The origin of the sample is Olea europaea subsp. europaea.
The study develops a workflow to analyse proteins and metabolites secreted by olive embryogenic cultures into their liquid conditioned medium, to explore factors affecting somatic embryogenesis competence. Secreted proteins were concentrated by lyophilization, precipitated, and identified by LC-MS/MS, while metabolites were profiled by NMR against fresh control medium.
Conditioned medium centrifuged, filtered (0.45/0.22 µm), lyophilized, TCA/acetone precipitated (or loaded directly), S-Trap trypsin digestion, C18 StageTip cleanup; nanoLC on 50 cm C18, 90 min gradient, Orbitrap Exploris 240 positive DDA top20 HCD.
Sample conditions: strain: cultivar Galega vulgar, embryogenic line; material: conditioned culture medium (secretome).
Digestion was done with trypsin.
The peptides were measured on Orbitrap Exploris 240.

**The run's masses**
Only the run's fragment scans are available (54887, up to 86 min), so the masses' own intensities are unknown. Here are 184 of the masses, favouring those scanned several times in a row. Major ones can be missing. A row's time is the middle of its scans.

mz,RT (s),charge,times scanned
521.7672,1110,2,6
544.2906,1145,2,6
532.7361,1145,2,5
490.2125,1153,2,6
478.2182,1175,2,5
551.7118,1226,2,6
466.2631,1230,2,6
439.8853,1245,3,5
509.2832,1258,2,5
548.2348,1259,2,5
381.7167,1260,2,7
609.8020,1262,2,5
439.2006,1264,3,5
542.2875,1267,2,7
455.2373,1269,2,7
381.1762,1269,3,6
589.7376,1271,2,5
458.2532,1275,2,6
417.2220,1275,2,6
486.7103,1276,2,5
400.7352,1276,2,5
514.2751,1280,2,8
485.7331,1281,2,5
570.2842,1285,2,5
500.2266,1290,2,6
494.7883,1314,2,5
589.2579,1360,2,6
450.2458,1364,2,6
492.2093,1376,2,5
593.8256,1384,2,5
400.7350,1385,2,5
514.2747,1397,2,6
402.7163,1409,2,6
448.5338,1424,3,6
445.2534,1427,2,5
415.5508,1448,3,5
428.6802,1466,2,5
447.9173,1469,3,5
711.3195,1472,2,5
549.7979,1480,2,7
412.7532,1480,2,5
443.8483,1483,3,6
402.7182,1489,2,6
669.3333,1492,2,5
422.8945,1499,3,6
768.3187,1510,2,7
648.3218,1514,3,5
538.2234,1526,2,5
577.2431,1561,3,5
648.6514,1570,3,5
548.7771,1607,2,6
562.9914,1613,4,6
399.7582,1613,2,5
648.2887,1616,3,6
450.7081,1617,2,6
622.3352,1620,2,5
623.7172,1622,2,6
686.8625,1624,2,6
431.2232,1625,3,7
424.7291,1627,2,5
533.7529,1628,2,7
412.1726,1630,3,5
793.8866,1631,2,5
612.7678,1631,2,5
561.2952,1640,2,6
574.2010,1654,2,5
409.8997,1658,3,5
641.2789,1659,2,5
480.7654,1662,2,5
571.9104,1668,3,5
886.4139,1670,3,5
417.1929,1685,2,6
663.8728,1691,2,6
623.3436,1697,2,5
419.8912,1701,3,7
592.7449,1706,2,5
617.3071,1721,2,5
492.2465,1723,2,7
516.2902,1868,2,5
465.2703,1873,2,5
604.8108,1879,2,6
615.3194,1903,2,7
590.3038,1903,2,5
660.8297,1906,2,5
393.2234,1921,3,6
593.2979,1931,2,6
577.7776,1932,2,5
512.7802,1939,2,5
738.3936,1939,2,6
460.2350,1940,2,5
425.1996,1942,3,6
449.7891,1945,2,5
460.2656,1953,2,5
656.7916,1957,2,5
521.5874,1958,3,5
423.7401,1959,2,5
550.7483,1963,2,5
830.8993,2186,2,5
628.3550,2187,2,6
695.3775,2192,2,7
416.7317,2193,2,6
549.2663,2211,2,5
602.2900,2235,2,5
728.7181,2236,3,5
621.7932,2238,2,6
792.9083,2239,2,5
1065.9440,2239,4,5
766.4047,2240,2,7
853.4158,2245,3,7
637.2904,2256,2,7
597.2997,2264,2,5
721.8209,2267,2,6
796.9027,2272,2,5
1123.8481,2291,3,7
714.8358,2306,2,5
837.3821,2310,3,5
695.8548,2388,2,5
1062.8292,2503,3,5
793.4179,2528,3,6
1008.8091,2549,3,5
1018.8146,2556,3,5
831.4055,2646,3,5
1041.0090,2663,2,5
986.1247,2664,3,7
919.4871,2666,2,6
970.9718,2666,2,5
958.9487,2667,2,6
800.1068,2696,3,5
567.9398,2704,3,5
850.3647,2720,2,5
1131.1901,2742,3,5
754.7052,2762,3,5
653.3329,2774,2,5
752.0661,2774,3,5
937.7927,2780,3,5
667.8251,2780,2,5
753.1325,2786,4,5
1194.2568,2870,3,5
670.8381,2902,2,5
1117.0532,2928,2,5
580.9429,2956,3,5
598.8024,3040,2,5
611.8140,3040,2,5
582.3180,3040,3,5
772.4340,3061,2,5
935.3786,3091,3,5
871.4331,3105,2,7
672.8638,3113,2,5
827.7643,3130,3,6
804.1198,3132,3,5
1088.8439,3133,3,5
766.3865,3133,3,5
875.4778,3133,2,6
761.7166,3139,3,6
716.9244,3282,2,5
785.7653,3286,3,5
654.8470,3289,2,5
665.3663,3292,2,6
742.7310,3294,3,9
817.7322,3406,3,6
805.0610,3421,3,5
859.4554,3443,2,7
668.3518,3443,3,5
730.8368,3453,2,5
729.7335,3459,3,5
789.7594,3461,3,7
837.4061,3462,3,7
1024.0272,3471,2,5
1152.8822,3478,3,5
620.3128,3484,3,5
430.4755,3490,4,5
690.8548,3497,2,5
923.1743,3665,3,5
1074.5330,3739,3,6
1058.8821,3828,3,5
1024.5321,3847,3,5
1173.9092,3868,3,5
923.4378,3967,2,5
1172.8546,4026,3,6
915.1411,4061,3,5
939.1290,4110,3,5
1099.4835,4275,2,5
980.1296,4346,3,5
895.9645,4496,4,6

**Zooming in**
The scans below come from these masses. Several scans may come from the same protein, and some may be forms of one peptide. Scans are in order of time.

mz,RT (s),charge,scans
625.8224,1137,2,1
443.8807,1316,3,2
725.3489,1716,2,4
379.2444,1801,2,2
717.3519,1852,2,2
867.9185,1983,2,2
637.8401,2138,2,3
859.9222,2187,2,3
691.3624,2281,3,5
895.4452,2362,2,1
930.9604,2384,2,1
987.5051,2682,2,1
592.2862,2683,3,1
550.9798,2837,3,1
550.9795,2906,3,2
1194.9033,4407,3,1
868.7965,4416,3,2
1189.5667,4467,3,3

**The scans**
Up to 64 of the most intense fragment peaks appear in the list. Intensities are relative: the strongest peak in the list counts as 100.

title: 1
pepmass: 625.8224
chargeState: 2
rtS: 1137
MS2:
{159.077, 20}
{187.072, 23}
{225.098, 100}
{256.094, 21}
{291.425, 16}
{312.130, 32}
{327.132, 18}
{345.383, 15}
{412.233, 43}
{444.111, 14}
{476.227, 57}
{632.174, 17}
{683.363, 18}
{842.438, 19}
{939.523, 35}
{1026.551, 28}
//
What each peak is: 939.52 y(9); 1026.55 y(10); 225.10 b(2); 312.13 b(3)
Proposed peptide: SHSPPEDVALAK 60%; else anything else 40%

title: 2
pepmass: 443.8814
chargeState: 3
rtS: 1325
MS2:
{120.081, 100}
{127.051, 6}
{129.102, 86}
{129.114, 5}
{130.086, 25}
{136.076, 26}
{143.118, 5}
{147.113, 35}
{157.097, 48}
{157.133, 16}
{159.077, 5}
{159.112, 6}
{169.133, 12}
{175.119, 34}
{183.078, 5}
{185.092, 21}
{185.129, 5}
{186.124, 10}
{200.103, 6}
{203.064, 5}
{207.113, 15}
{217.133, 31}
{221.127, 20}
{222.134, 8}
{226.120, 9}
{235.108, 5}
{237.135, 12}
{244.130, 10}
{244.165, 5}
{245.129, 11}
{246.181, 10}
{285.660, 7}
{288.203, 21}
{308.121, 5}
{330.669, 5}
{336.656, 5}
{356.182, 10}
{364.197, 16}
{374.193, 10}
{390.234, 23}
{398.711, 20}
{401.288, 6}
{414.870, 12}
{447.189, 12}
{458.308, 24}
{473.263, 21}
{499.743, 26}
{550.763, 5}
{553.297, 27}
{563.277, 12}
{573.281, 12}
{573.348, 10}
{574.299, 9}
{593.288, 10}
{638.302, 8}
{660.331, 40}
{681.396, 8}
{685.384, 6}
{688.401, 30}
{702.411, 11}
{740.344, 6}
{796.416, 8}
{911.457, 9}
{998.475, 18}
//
What each peak is: 147.11 y(1); 246.18 y(2); 390.23 y(4); 553.30 y(5); 681.40 y(6); 796.42 y(7); 398.71 y(7)^2+; 911.46 y(8); 998.48 y(9); 499.74 y(9)^2+; 573.28 y(10)^2+; 414.87 y(11)^3+; 185.09 b(2); 129.10 y(1)-H2O; 130.09 y(1)-NH3; 157.10 a(2); 226.12 int. GSV-H2O; 244.13 int. GSV; 308.12 int. YGS; 447.19 int. PFSN[Deamidated]; 120.08 imm(F); 136.08 imm(Y)
Proposed peptide: SPFSN[Deamidated]DKYGSVK 98%

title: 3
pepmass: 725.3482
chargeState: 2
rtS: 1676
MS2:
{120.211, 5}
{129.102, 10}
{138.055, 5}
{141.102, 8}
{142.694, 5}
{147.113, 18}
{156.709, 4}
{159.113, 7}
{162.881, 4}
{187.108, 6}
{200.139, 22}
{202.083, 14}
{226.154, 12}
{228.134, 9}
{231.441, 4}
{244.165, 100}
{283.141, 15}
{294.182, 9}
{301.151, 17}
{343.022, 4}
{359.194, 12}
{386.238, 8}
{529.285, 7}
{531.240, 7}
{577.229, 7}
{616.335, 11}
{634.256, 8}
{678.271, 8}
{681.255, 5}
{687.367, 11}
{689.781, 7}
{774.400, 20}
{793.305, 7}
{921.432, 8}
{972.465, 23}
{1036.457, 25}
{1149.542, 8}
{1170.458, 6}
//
What each peak is: 147.11 y(1); 244.17 y(2); 359.19 y(3); 616.34 y(6); 687.37 y(7); 774.40 y(8); 921.43 y(9); 1036.46 y(10); 1149.54 y(11); 187.11 b(2); 301.15 b(3); 129.10 y(1)-H2O; 226.15 y(2)-H2O; 972.47 y(10)-CH4SO; 283.14 b(3)-H2O; 159.11 a(2); 200.14 int. NL-CO; 202.08 int. SN; 228.13 int. NL
Proposed peptide: VSNLDM[Oxidation]SASGIDPK 99%

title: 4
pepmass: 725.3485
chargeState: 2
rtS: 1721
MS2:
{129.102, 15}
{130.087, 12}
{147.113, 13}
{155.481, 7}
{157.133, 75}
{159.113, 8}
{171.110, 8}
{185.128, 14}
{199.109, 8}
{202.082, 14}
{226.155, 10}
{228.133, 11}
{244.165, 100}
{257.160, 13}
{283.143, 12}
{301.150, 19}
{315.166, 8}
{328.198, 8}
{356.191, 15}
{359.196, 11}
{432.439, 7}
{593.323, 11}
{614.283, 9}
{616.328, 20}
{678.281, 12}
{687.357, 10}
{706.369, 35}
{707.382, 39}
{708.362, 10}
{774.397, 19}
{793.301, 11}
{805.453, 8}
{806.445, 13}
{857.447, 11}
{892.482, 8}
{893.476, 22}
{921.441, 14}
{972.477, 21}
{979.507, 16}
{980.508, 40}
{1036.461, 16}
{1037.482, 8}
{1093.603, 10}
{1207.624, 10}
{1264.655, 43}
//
Same precursor as scan 3. Shared peaks include scan 3's b(3), y(1), y(2), y(3), y(6), y(8), y(9) and y(10).
What each peak is: 147.11 y(1); 244.17 y(2); 359.20 y(3); 616.33 y(6); 774.40 y(8); 921.44 y(9); 1036.46 y(10); 301.15 b(3); 129.10 y(1)-H2O; 130.09 y(1)-NH3; 226.16 y(2)-H2O; 283.14 b(3)-H2O; 159.11 a(2); 315.17 int. SNL
Proposed peptide: VSNLDM[Oxidation]SASGIDPK 99%

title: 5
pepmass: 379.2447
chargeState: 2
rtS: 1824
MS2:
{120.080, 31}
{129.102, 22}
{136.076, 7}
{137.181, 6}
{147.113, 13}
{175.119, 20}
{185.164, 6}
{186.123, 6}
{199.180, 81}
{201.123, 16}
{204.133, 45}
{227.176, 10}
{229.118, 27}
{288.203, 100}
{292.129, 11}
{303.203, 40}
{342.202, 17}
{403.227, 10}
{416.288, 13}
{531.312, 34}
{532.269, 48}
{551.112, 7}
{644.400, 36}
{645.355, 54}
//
What each peak is: 147.11 y(1); 204.13 y(2); 303.20 y(3); 416.29 y(4); 531.31 y(5); 644.40 y(6); 227.18 b(2); 342.20 b(3); 129.10 y(1)-H2O; 186.12 y(2)-H2O; 199.18 a(2); 201.12 int. LD-CO; 229.12 int. LD
Proposed peptide: ILDIVGK 99%

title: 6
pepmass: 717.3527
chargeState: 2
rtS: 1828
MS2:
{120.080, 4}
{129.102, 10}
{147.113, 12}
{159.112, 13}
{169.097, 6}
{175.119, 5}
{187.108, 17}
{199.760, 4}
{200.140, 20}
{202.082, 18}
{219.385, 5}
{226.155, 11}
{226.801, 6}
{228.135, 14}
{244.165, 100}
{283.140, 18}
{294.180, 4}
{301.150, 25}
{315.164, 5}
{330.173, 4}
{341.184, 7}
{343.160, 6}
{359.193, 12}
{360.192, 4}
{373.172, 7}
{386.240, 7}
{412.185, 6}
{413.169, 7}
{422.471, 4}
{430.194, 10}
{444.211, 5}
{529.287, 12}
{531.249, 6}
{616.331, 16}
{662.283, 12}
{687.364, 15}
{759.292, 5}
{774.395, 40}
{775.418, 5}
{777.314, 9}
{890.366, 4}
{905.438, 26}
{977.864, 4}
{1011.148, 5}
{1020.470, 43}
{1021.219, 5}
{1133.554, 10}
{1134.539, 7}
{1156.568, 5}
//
Relative to scan 3, this peptide measures about 15.99 Da lighter. The peaks in common include that scan's b(2), b(3), y(1), y(2), y(3), y(6), y(7) and y(8). Moved by the same mass: scan 3's y(9) to 905.44, y(10) to 1020.47, y(11) to 1133.55.
What each peak is: 147.11 y(1); 244.17 y(2); 359.19 y(3); 616.33 y(6); 687.36 y(7); 774.40 y(8); 905.44 y(9); 1020.47 y(10); 1133.55 y(11); 187.11 b(2); 301.15 b(3); 129.10 y(1)-H2O; 226.16 y(2)-H2O; 341.18 y(3)-H2O; 444.21 y(9)-H2O^2+; 169.10 b(2)-H2O; 283.14 b(3)-H2O; 159.11 a(2); 200.14 int. NL-CO; 202.08 int. SN; 228.14 int. NL; 315.16 int. SNL; 343.16 int. NLD; 373.17 int. SGID; 430.19 int. SNLD
Proposed peptide: VSNLDMSASGIDPK 99%

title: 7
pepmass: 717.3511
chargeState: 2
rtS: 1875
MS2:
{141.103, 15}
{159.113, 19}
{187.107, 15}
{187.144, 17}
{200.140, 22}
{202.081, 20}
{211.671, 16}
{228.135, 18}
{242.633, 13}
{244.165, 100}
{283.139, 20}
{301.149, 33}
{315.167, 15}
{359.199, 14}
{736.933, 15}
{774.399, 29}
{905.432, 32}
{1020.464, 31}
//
The same precursor as scan 6. The peaks in common include that scan's b(2), b(3), y(2), y(8), y(9) and y(10).
What each peak is: 244.17 y(2); 774.40 y(8); 905.43 y(9); 1020.46 y(10); 187.11 b(2); 301.15 b(3); 283.14 b(3)-H2O; 159.11 a(2); 200.14 int. NL-CO; 202.08 int. SN; 228.14 int. NL; 315.17 int. SNL
Proposed peptide: VSNLDMSASGIDPK 99%

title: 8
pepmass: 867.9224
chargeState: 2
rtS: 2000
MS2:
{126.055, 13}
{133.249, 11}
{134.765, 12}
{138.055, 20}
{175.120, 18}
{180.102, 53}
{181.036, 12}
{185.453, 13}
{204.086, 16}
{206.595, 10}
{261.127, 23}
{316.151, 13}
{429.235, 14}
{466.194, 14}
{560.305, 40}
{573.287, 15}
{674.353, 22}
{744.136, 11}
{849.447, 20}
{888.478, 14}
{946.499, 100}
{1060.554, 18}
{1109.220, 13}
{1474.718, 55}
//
What each peak is: 175.12 y(1); 849.45 y(7); 946.50 y(8); 1474.72 y(13); 261.13 b(2); 560.31 int. PSYVL
Proposed peptide: IM[Oxidation]PDTTNPPSYVLDR 90%

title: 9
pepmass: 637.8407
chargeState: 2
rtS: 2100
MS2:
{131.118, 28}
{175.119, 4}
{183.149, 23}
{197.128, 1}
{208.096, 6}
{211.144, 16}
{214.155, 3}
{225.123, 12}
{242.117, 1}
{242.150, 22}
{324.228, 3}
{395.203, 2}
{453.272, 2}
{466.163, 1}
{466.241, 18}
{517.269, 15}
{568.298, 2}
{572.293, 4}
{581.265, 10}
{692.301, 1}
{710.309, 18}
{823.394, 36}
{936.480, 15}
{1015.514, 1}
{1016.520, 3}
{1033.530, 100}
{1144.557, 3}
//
What each peak is: 175.12 y(1); 395.20 y(3); 466.24 y(4); 581.27 y(5); 710.31 y(6); 823.39 y(7); 936.48 y(8); 1033.53 y(9); 517.27 y(9)^2+; 242.15 b(2); 692.30 y(6)-H2O; 1015.51 y(9)-H2O; 1144.56 y(10)-NH3; 572.29 y(10)-H2O^2+; 225.12 b(2)-NH3; 214.16 a(2); 183.15 int. PL-CO; 211.14 int. PL; 324.23 int. PLL; 453.27 int. PLLE; 568.30 int. PLLED
Proposed peptide: LQPLLEDAGYR 99%

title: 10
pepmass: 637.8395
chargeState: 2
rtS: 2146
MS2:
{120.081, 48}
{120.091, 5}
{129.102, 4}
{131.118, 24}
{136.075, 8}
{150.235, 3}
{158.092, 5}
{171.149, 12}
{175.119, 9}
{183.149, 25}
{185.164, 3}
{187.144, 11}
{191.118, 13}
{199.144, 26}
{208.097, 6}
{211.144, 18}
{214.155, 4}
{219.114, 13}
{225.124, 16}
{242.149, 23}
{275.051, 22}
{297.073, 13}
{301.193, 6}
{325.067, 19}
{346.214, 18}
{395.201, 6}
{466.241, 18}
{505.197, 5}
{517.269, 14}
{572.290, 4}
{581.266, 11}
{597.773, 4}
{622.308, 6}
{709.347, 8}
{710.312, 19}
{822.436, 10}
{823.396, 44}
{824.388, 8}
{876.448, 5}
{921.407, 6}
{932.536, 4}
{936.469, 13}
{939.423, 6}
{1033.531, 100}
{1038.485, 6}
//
The same precursor as scan 9. Shared peaks include that scan's y(3), y(4), y(5), y(6), y(7), y(8), y(9) and y(9)^2+.
What each peak is: 175.12 y(1); 395.20 y(3); 466.24 y(4); 581.27 y(5); 710.31 y(6); 823.40 y(7); 936.47 y(8); 1033.53 y(9); 517.27 y(9)^2+; 242.15 b(2); 158.09 y(1)-NH3; 572.29 y(10)-H2O^2+; 225.12 b(2)-NH3; 214.16 a(2); 183.15 int. PL-CO; 211.14 int. PL; 136.08 imm(Y)
Proposed peptide: LQPLLEDAGYR 99%

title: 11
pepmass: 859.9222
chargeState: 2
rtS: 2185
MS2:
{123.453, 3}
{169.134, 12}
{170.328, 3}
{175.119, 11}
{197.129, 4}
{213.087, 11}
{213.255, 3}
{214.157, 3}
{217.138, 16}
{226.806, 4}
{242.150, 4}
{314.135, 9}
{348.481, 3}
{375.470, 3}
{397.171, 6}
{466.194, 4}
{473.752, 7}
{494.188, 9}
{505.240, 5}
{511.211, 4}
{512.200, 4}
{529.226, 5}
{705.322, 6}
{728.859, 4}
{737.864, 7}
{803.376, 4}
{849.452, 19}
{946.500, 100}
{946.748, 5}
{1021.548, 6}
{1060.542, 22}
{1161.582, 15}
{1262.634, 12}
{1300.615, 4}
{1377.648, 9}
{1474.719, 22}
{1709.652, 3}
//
Against scan 8, the neutral mass is about 16.00 Da lighter. The peaks in common include scan 8's y(1), y(7), y(8) and y(13).
What each peak is: 175.12 y(1); 849.45 y(7); 946.50 y(8); 473.75 y(8)^2+; 1060.54 y(9); 1161.58 y(10); 1262.63 y(11); 1377.65 y(12); 1474.72 y(13); 737.86 y(13)^2+; 803.38 y(14)^2+; 728.86 y(13)-H2O^2+; 217.14 a(2); 213.09 int. PD; 314.14 int. PDT; 529.23 int. PDTTN
Proposed peptide: IMPDTTNPPSYVLDR 99%

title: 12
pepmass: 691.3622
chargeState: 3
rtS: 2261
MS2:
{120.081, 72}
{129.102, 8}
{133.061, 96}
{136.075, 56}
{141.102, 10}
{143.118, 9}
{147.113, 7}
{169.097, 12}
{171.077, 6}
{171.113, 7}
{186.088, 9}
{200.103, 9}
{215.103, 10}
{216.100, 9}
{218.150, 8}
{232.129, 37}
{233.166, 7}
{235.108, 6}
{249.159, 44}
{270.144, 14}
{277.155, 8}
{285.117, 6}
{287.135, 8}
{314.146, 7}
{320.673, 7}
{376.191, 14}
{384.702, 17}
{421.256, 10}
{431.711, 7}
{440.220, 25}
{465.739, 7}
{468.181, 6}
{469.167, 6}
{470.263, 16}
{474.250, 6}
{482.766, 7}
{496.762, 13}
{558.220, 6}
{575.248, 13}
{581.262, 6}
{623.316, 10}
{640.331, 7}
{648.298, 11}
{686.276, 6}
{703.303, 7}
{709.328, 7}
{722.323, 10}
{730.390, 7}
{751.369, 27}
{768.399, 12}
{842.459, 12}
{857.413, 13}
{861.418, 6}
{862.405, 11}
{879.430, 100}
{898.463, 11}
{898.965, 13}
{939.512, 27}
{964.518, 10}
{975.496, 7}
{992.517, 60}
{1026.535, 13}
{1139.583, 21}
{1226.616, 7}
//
What each peak is: 147.11 y(1); 218.15 y(2); 842.46 y(8); 939.51 y(9); 470.26 y(9)^2+; 1026.54 y(10); 898.46 y(17)^2+; 277.16 b(2); 129.10 y(1)-H2O; 862.41 b(16)-H2O^2+; 249.16 a(2); 270.14 int. PAT; 136.08 imm(Y); 898.97 y(17)^2+ iso1
Proposed peptide: YLPATIYSHSPPEDVALAK 90%

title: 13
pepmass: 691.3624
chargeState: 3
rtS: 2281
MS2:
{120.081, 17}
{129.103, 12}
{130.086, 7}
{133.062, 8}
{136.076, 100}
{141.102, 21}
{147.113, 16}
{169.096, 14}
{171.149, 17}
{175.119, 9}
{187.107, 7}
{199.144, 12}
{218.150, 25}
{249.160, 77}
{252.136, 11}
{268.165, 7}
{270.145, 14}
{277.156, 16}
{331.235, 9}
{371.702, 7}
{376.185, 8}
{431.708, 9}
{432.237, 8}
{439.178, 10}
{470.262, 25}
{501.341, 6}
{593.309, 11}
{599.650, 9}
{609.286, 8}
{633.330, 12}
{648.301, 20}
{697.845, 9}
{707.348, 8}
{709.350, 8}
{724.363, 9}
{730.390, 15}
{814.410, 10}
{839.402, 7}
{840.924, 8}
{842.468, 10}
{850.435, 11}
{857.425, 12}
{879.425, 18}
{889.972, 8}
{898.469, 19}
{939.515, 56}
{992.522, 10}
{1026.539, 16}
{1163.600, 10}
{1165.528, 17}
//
Same precursor as scan 12 and at about the same time. Shared peaks include scan 12's b(2), y(1), y(2), y(8), y(9), y(9)^2+, y(10) and y(17)^2+.
What each peak is: 147.11 y(1); 218.15 y(2); 331.24 y(3); 501.34 y(5); 842.47 y(8); 939.52 y(9); 470.26 y(9)^2+; 1026.54 y(10); 1163.60 y(11); 707.35 y(13)^2+; 814.41 y(15)^2+; 898.47 y(17)^2+; 277.16 b(2); 129.10 y(1)-H2O; 130.09 y(1)-NH3; 840.92 y(16)-H2O^2+; 249.16 a(2); 141.10 int. PA-CO; 169.10 int. PA; 252.14 int. PAT-H2O; 270.15 int. PAT; 609.29 int. PPEDVA; 633.33 int. PATIYS; 136.08 imm(Y)
Proposed peptide: YLPATIYSHSPPEDVALAK 99%

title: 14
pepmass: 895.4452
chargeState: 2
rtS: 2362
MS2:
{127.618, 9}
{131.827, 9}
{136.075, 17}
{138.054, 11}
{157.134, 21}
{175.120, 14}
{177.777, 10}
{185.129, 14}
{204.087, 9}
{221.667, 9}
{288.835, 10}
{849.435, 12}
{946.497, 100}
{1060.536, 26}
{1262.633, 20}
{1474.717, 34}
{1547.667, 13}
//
Compared with scan 11, this peptide measures about 71.05 Da heavier. The peaks in common include scan 11's y(1), y(7), y(8), y(9), y(11) and y(13).
What each peak is: 175.12 y(1); 849.44 y(7); 946.50 y(8); 1060.54 y(9); 1262.63 y(11); 1474.72 y(13); 185.13 b(2); 157.13 a(2); 136.08 imm(Y)
Proposed peptide: AIMPDTTNPPSYVLDR 90%

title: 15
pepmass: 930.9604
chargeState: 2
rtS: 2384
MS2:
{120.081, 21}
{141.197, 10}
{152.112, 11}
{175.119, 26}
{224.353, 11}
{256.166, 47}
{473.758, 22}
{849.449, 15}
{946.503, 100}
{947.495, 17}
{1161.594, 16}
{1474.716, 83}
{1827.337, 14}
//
Compared with scan 14, the neutral mass is about 71.03 Da heavier. Recurring here: scan 14's y(1), y(7), y(8) and y(13). Moved by the same mass: that scan's b(2) to 256.17 (b(3) here).
What each peak is: 175.12 y(1); 849.45 y(7); 946.50 y(8); 473.76 y(8)^2+; 1161.59 y(10); 1474.72 y(13); 256.17 b(3)
Proposed peptide: AAIMPDTTNPPSYVLDR 90%

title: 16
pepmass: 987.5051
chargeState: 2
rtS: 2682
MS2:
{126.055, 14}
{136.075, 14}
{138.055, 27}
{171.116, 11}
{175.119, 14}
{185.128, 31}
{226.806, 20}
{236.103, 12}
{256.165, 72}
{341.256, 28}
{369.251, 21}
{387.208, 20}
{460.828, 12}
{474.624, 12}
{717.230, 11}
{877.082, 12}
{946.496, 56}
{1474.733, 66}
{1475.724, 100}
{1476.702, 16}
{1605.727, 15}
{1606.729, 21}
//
Against scan 15, the neutral mass is about 113.09 Da heavier. Shared peaks include scan 15's y(1), y(8) and y(13). Shifted by that mass: that scan's b(3) to 369.25 (b(4) here).
What each peak is: 175.12 y(1); 946.50 y(8); 1474.73 y(13); 185.13 b(2); 256.17 b(3); 369.25 b(4); 341.26 a(4); 387.21 int. AAIM; 136.08 imm(Y); 1475.72 y(13) iso1
Proposed peptide: LAAIMPDTTNPPSYVLDR 90%

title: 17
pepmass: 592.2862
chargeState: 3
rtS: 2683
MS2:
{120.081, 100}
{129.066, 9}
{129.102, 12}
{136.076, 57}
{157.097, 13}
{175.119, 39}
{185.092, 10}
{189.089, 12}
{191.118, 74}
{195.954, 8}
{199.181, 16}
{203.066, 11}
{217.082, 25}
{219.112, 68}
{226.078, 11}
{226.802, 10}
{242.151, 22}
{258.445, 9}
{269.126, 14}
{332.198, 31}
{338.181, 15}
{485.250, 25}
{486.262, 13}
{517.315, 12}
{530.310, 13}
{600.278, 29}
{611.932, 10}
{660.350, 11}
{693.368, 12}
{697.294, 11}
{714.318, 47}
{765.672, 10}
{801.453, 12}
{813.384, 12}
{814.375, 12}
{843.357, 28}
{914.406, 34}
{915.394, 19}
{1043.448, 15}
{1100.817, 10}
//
What each peak is: 175.12 y(1); 338.18 y(2); 485.25 y(3); 600.28 y(4); 714.32 y(5); 843.36 y(6); 914.41 y(7); 1043.45 y(8); 219.11 b(2); 332.20 b(3); 697.29 y(5)-NH3; 191.12 a(2); 129.07 int. AG; 189.09 int. SE-CO; 217.08 int. SE; 242.15 int. IAG; 120.08 imm(F); 136.08 imm(Y)
Proposed peptide: AFIIAGASEAENDFYR selected as M+1 99%

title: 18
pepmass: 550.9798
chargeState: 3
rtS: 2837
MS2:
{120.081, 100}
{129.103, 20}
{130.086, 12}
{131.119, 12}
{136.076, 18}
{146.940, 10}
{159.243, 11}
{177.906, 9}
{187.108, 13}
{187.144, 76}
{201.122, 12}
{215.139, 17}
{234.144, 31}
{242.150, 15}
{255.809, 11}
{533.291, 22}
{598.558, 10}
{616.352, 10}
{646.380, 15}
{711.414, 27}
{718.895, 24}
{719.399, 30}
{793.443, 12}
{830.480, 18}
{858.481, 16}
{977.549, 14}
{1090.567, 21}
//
What each peak is: 234.14 y(2); 533.29 y(5); 646.38 y(6); 793.44 y(7); 718.90 y(13)^2+; 215.14 b(2); 711.41 b(7); 858.48 b(8); 129.10 y(1)-H2O; 130.09 y(1)-NH3; 187.14 a(2); 201.12 int. LS; 120.08 imm(F); 719.40 y(13)^2+ iso1
Proposed peptide: TLVRPGSFFLADLSK 90%

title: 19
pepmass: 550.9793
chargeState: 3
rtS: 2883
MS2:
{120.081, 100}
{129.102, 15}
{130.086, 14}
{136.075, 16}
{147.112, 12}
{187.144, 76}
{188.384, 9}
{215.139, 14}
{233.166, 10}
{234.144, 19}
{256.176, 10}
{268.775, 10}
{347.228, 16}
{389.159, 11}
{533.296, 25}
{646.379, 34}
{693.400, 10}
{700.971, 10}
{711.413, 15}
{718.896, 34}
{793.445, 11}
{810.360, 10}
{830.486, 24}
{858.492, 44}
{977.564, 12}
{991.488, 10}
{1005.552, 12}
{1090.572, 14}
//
Same precursor as scan 18. Recurring here: that scan's b(2), b(7), b(8), y(2), y(5), y(6), y(7) and y(13)^2+.
What each peak is: 147.11 y(1); 234.14 y(2); 347.23 y(3); 533.30 y(5); 646.38 y(6); 793.45 y(7); 718.90 y(13)^2+; 215.14 b(2); 711.41 b(7); 858.49 b(8); 1005.55 b(9); 129.10 y(1)-H2O; 130.09 y(1)-NH3; 693.40 b(7)-H2O; 187.14 a(2); 830.49 a(8); 256.18 int. VR; 120.08 imm(F)
Proposed peptide: TLVRPGSFFLADLSK 99%

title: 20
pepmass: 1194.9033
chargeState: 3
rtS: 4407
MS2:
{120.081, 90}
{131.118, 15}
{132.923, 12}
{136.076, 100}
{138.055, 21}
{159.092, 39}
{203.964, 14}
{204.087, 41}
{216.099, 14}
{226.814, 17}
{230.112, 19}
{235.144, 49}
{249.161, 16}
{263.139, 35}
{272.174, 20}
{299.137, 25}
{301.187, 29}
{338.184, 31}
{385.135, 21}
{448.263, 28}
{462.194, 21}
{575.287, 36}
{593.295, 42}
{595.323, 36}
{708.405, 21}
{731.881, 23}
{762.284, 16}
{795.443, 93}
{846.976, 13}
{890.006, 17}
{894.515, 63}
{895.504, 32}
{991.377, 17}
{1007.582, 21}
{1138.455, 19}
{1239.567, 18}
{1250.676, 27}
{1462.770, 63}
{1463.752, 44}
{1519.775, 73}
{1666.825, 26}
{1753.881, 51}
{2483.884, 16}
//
What each peak is: 301.19 y(3); 448.26 y(4); 595.32 y(5); 708.41 y(6); 795.44 y(7); 894.52 y(8); 1007.58 y(9); 1250.68 y(11); 1462.77 y(13); 731.88 y(13)^2+; 1519.78 y(14); 1666.83 y(15); 1753.88 y(16); 593.30 b(6); 575.29 b(6)-H2O; 249.16 a(2); 216.10 int. SGA; 230.11 int. TQ; 385.14 int. GPDD; 120.08 imm(F); 136.08 imm(Y); 159.09 imm(W)
Proposed peptide: YLSGATPESWM[Oxidation]DTQFVSFGPDDQLVSLFFGPK 85%; else anything else 15%

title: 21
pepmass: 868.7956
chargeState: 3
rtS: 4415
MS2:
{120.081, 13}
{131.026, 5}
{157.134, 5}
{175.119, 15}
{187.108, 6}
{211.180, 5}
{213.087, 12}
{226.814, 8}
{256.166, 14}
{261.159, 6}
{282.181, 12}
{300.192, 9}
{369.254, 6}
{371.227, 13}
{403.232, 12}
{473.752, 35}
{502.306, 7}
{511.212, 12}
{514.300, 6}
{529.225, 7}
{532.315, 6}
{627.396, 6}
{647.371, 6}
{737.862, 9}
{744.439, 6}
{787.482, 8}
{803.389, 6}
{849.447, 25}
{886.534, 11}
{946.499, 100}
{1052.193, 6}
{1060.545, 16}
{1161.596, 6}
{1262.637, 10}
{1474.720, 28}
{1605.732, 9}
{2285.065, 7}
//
Compared with scan 16, this peptide measures about 630.37 Da heavier. Shared peaks include scan 16's y(1), y(8) and y(13). Moved by the same mass: that scan's b(3) to 886.53 (b(9) here).
What each peak is: 175.12 y(1); 403.23 y(3); 502.31 y(4); 849.45 y(7); 946.50 y(8); 473.75 y(8)^2+; 1060.55 y(9); 1161.60 y(10); 1262.64 y(11); 1474.72 y(13); 737.86 y(13)^2+; 803.39 y(14)^2+; 187.11 b(2); 300.19 b(3); 371.23 b(4); 886.53 b(9); 282.18 b(3)-H2O; 213.09 int. PD; 256.17 int. LAA; 261.16 int. IF; 529.23 int. PDTTN; 120.08 imm(F)
Proposed peptide: VSLAIFLAAIMPDTTNPPSYVLDR 99%

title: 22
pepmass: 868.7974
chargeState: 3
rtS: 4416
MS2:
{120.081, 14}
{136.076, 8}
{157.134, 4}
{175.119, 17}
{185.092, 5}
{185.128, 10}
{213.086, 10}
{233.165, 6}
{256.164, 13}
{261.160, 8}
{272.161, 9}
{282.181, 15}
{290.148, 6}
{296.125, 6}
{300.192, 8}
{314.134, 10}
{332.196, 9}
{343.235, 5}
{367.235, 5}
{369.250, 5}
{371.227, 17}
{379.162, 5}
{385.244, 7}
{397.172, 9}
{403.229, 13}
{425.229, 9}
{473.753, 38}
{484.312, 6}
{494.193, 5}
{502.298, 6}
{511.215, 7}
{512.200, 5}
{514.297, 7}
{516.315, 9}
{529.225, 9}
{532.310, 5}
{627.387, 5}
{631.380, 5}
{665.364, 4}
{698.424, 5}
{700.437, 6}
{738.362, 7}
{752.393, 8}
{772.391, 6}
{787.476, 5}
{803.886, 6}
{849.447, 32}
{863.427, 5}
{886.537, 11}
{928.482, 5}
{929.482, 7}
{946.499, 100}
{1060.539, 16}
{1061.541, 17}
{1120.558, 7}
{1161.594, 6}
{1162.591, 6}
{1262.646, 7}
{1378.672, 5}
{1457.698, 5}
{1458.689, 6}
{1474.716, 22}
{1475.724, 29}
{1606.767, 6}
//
The same precursor as scan 21 and at about the same time. Recurring here: that scan's y(4), y(7), y(8), y(8)^2+, y(9), y(10), y(11) and y(13).
What each peak is: 175.12 y(1); 290.15 y(2); 403.23 y(3); 502.30 y(4); 665.36 y(5); 752.39 y(6); 849.45 y(7); 425.23 y(7)^2+; 946.50 y(8); 473.75 y(8)^2+; 1060.54 y(9); 1161.59 y(10); 1262.65 y(11); 1474.72 y(13); 300.19 b(3); 371.23 b(4); 484.31 b(5); 631.38 b(6); 886.54 b(9); 928.48 y(8)-H2O; 929.48 y(8)-NH3; 1457.70 y(13)-NH3; 282.18 b(3)-H2O; 343.24 a(4); 157.13 int. LA-CO; 185.09 int. PS; 185.13 int. LA; 213.09 int. PD; 233.17 int. IF-CO; 256.16 int. LAA; 261.16 int. IF; 272.16 int. SLA; 296.13 int. PDT-H2O; 314.13 int. PDT; 332.20 int. AIF; 369.25 int. LAAI; 385.24 int. SLAI; 529.23 int. PDTTN; 120.08 imm(F); 136.08 imm(Y); 1061.54 y(9) iso1; 1162.59 y(10) iso1; 1475.72 y(13) iso1
Proposed peptide: VSLAIFLAAIMPDTTNPPSYVLDR 99%

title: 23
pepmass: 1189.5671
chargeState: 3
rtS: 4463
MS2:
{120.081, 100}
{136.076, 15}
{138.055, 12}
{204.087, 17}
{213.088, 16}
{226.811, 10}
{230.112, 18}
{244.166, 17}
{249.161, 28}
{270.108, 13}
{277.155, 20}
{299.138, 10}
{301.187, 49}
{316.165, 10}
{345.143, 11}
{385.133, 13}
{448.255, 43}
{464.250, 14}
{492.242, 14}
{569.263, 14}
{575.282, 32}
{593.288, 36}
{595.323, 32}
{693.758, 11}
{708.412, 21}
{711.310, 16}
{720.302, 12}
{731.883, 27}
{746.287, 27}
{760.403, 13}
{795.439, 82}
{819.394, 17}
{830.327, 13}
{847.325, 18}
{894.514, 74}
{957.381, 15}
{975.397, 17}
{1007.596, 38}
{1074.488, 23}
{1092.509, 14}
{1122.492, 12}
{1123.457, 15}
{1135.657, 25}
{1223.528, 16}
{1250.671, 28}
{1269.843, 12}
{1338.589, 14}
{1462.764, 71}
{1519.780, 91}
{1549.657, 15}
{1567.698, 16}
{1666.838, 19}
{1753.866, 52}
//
Against scan 20, this peptide measures about 16.01 Da lighter. Recurring here: that scan's y(8), y(9), y(11), y(13), y(13)^2+, y(14), y(15) and y(16).
What each peak is: 244.17 y(2); 301.19 y(3); 448.26 y(4); 595.32 y(5); 708.41 y(6); 795.44 y(7); 894.51 y(8); 1007.60 y(9); 1135.66 y(10); 1250.67 y(11); 1462.76 y(13); 731.88 y(13)^2+; 1519.78 y(14); 760.40 y(14)^2+; 1666.84 y(15); 1753.87 y(16); 277.16 b(2); 492.24 b(5); 593.29 b(6); 819.39 b(8); 1092.51 b(10); 1223.53 b(11); 1338.59 b(12); 1567.70 b(14); 575.28 b(6)-H2O; 1074.49 b(10)-H2O; 1549.66 b(14)-H2O; 249.16 a(2); 464.25 a(5); 213.09 int. PD; 230.11 int. TQ; 270.11 int. GPD; 345.14 int. DTQ; 385.13 int. GPDD; 746.29 int. PESWMD; 120.08 imm(F); 136.08 imm(Y)
Proposed peptide: YLSGATPESWMDTQFVSFGPDDQLVSLFFGPK 99%

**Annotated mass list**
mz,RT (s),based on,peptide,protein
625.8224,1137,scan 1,SHSPPEDVALAK (uncertain),"AB hydrolase-1 domain-containing protein (A0A8S0R9R4), if the peptide is right"
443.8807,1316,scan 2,SPFSN[Deamidated]DKYGSVK,AB hydrolase-1 domain-containing protein (A0A8S0R9R4)
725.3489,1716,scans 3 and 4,VSNLDM[Oxidation]SASGIDPK,AB hydrolase-1 domain-containing protein (A0A8S0R9R4)
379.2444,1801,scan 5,ILDIVGK,a variant or close relative of AB hydrolase-1 domain-containing protein (A0A8S0R9R4)
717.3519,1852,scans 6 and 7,VSNLDMSASGIDPK,AB hydrolase-1 domain-containing protein (A0A8S0R9R4)
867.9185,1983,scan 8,IM[Oxidation]PDTTNPPSYVLDR,AB hydrolase-1 domain-containing protein (A0A8S0R9R4)
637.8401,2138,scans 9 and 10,LQPLLEDAGYR,AB hydrolase-1 domain-containing protein (A0A8S0R9R4)
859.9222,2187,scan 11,IMPDTTNPPSYVLDR,AB hydrolase-1 domain-containing protein (A0A8S0R9R4)
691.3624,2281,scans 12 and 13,YLPATIYSHSPPEDVALAK,AB hydrolase-1 domain-containing protein (A0A8S0R9R4)
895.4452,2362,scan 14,AIMPDTTNPPSYVLDR,AB hydrolase-1 domain-containing protein (A0A8S0R9R4)
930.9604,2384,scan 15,AAIMPDTTNPPSYVLDR,AB hydrolase-1 domain-containing protein (A0A8S0R9R4)
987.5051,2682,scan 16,LAAIMPDTTNPPSYVLDR,AB hydrolase-1 domain-containing protein (A0A8S0R9R4)
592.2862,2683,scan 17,AFIIAGASEAENDFYR selected as M+1,AB hydrolase-1 domain-containing protein (A0A8S0R9R4)
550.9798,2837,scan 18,TLVRPGSFFLADLSK,AB hydrolase-1 domain-containing protein (A0A8S0R9R4)
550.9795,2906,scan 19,TLVRPGSFFLADLSK,AB hydrolase-1 domain-containing protein (A0A8S0R9R4)
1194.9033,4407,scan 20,YLSGATPESWM[Oxidation]DTQFVSFGPDDQLVSLFFGPK,AB hydrolase-1 domain-containing protein (A0A8S0R9R4)
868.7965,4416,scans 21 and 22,VSLAIFLAAIMPDTTNPPSYVLDR,AB hydrolase-1 domain-containing protein (A0A8S0R9R4)
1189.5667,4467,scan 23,YLSGATPESWMDTQFVSFGPDDQLVSLFFGPK,AB hydrolase-1 domain-containing protein (A0A8S0R9R4)

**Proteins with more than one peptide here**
- Scans 2, 3, 4, 5, 6, 7, 8, 9, 10, 11, 12, 13, 14, 15, 16, 17, 18, 19, 20, 21, 22 and 23: 13 peptides of AB hydrolase-1 domain-containing protein (OLEA9_A059030, A0A8S0R9R4) or of its close relatives. Scan 1 may belong here too.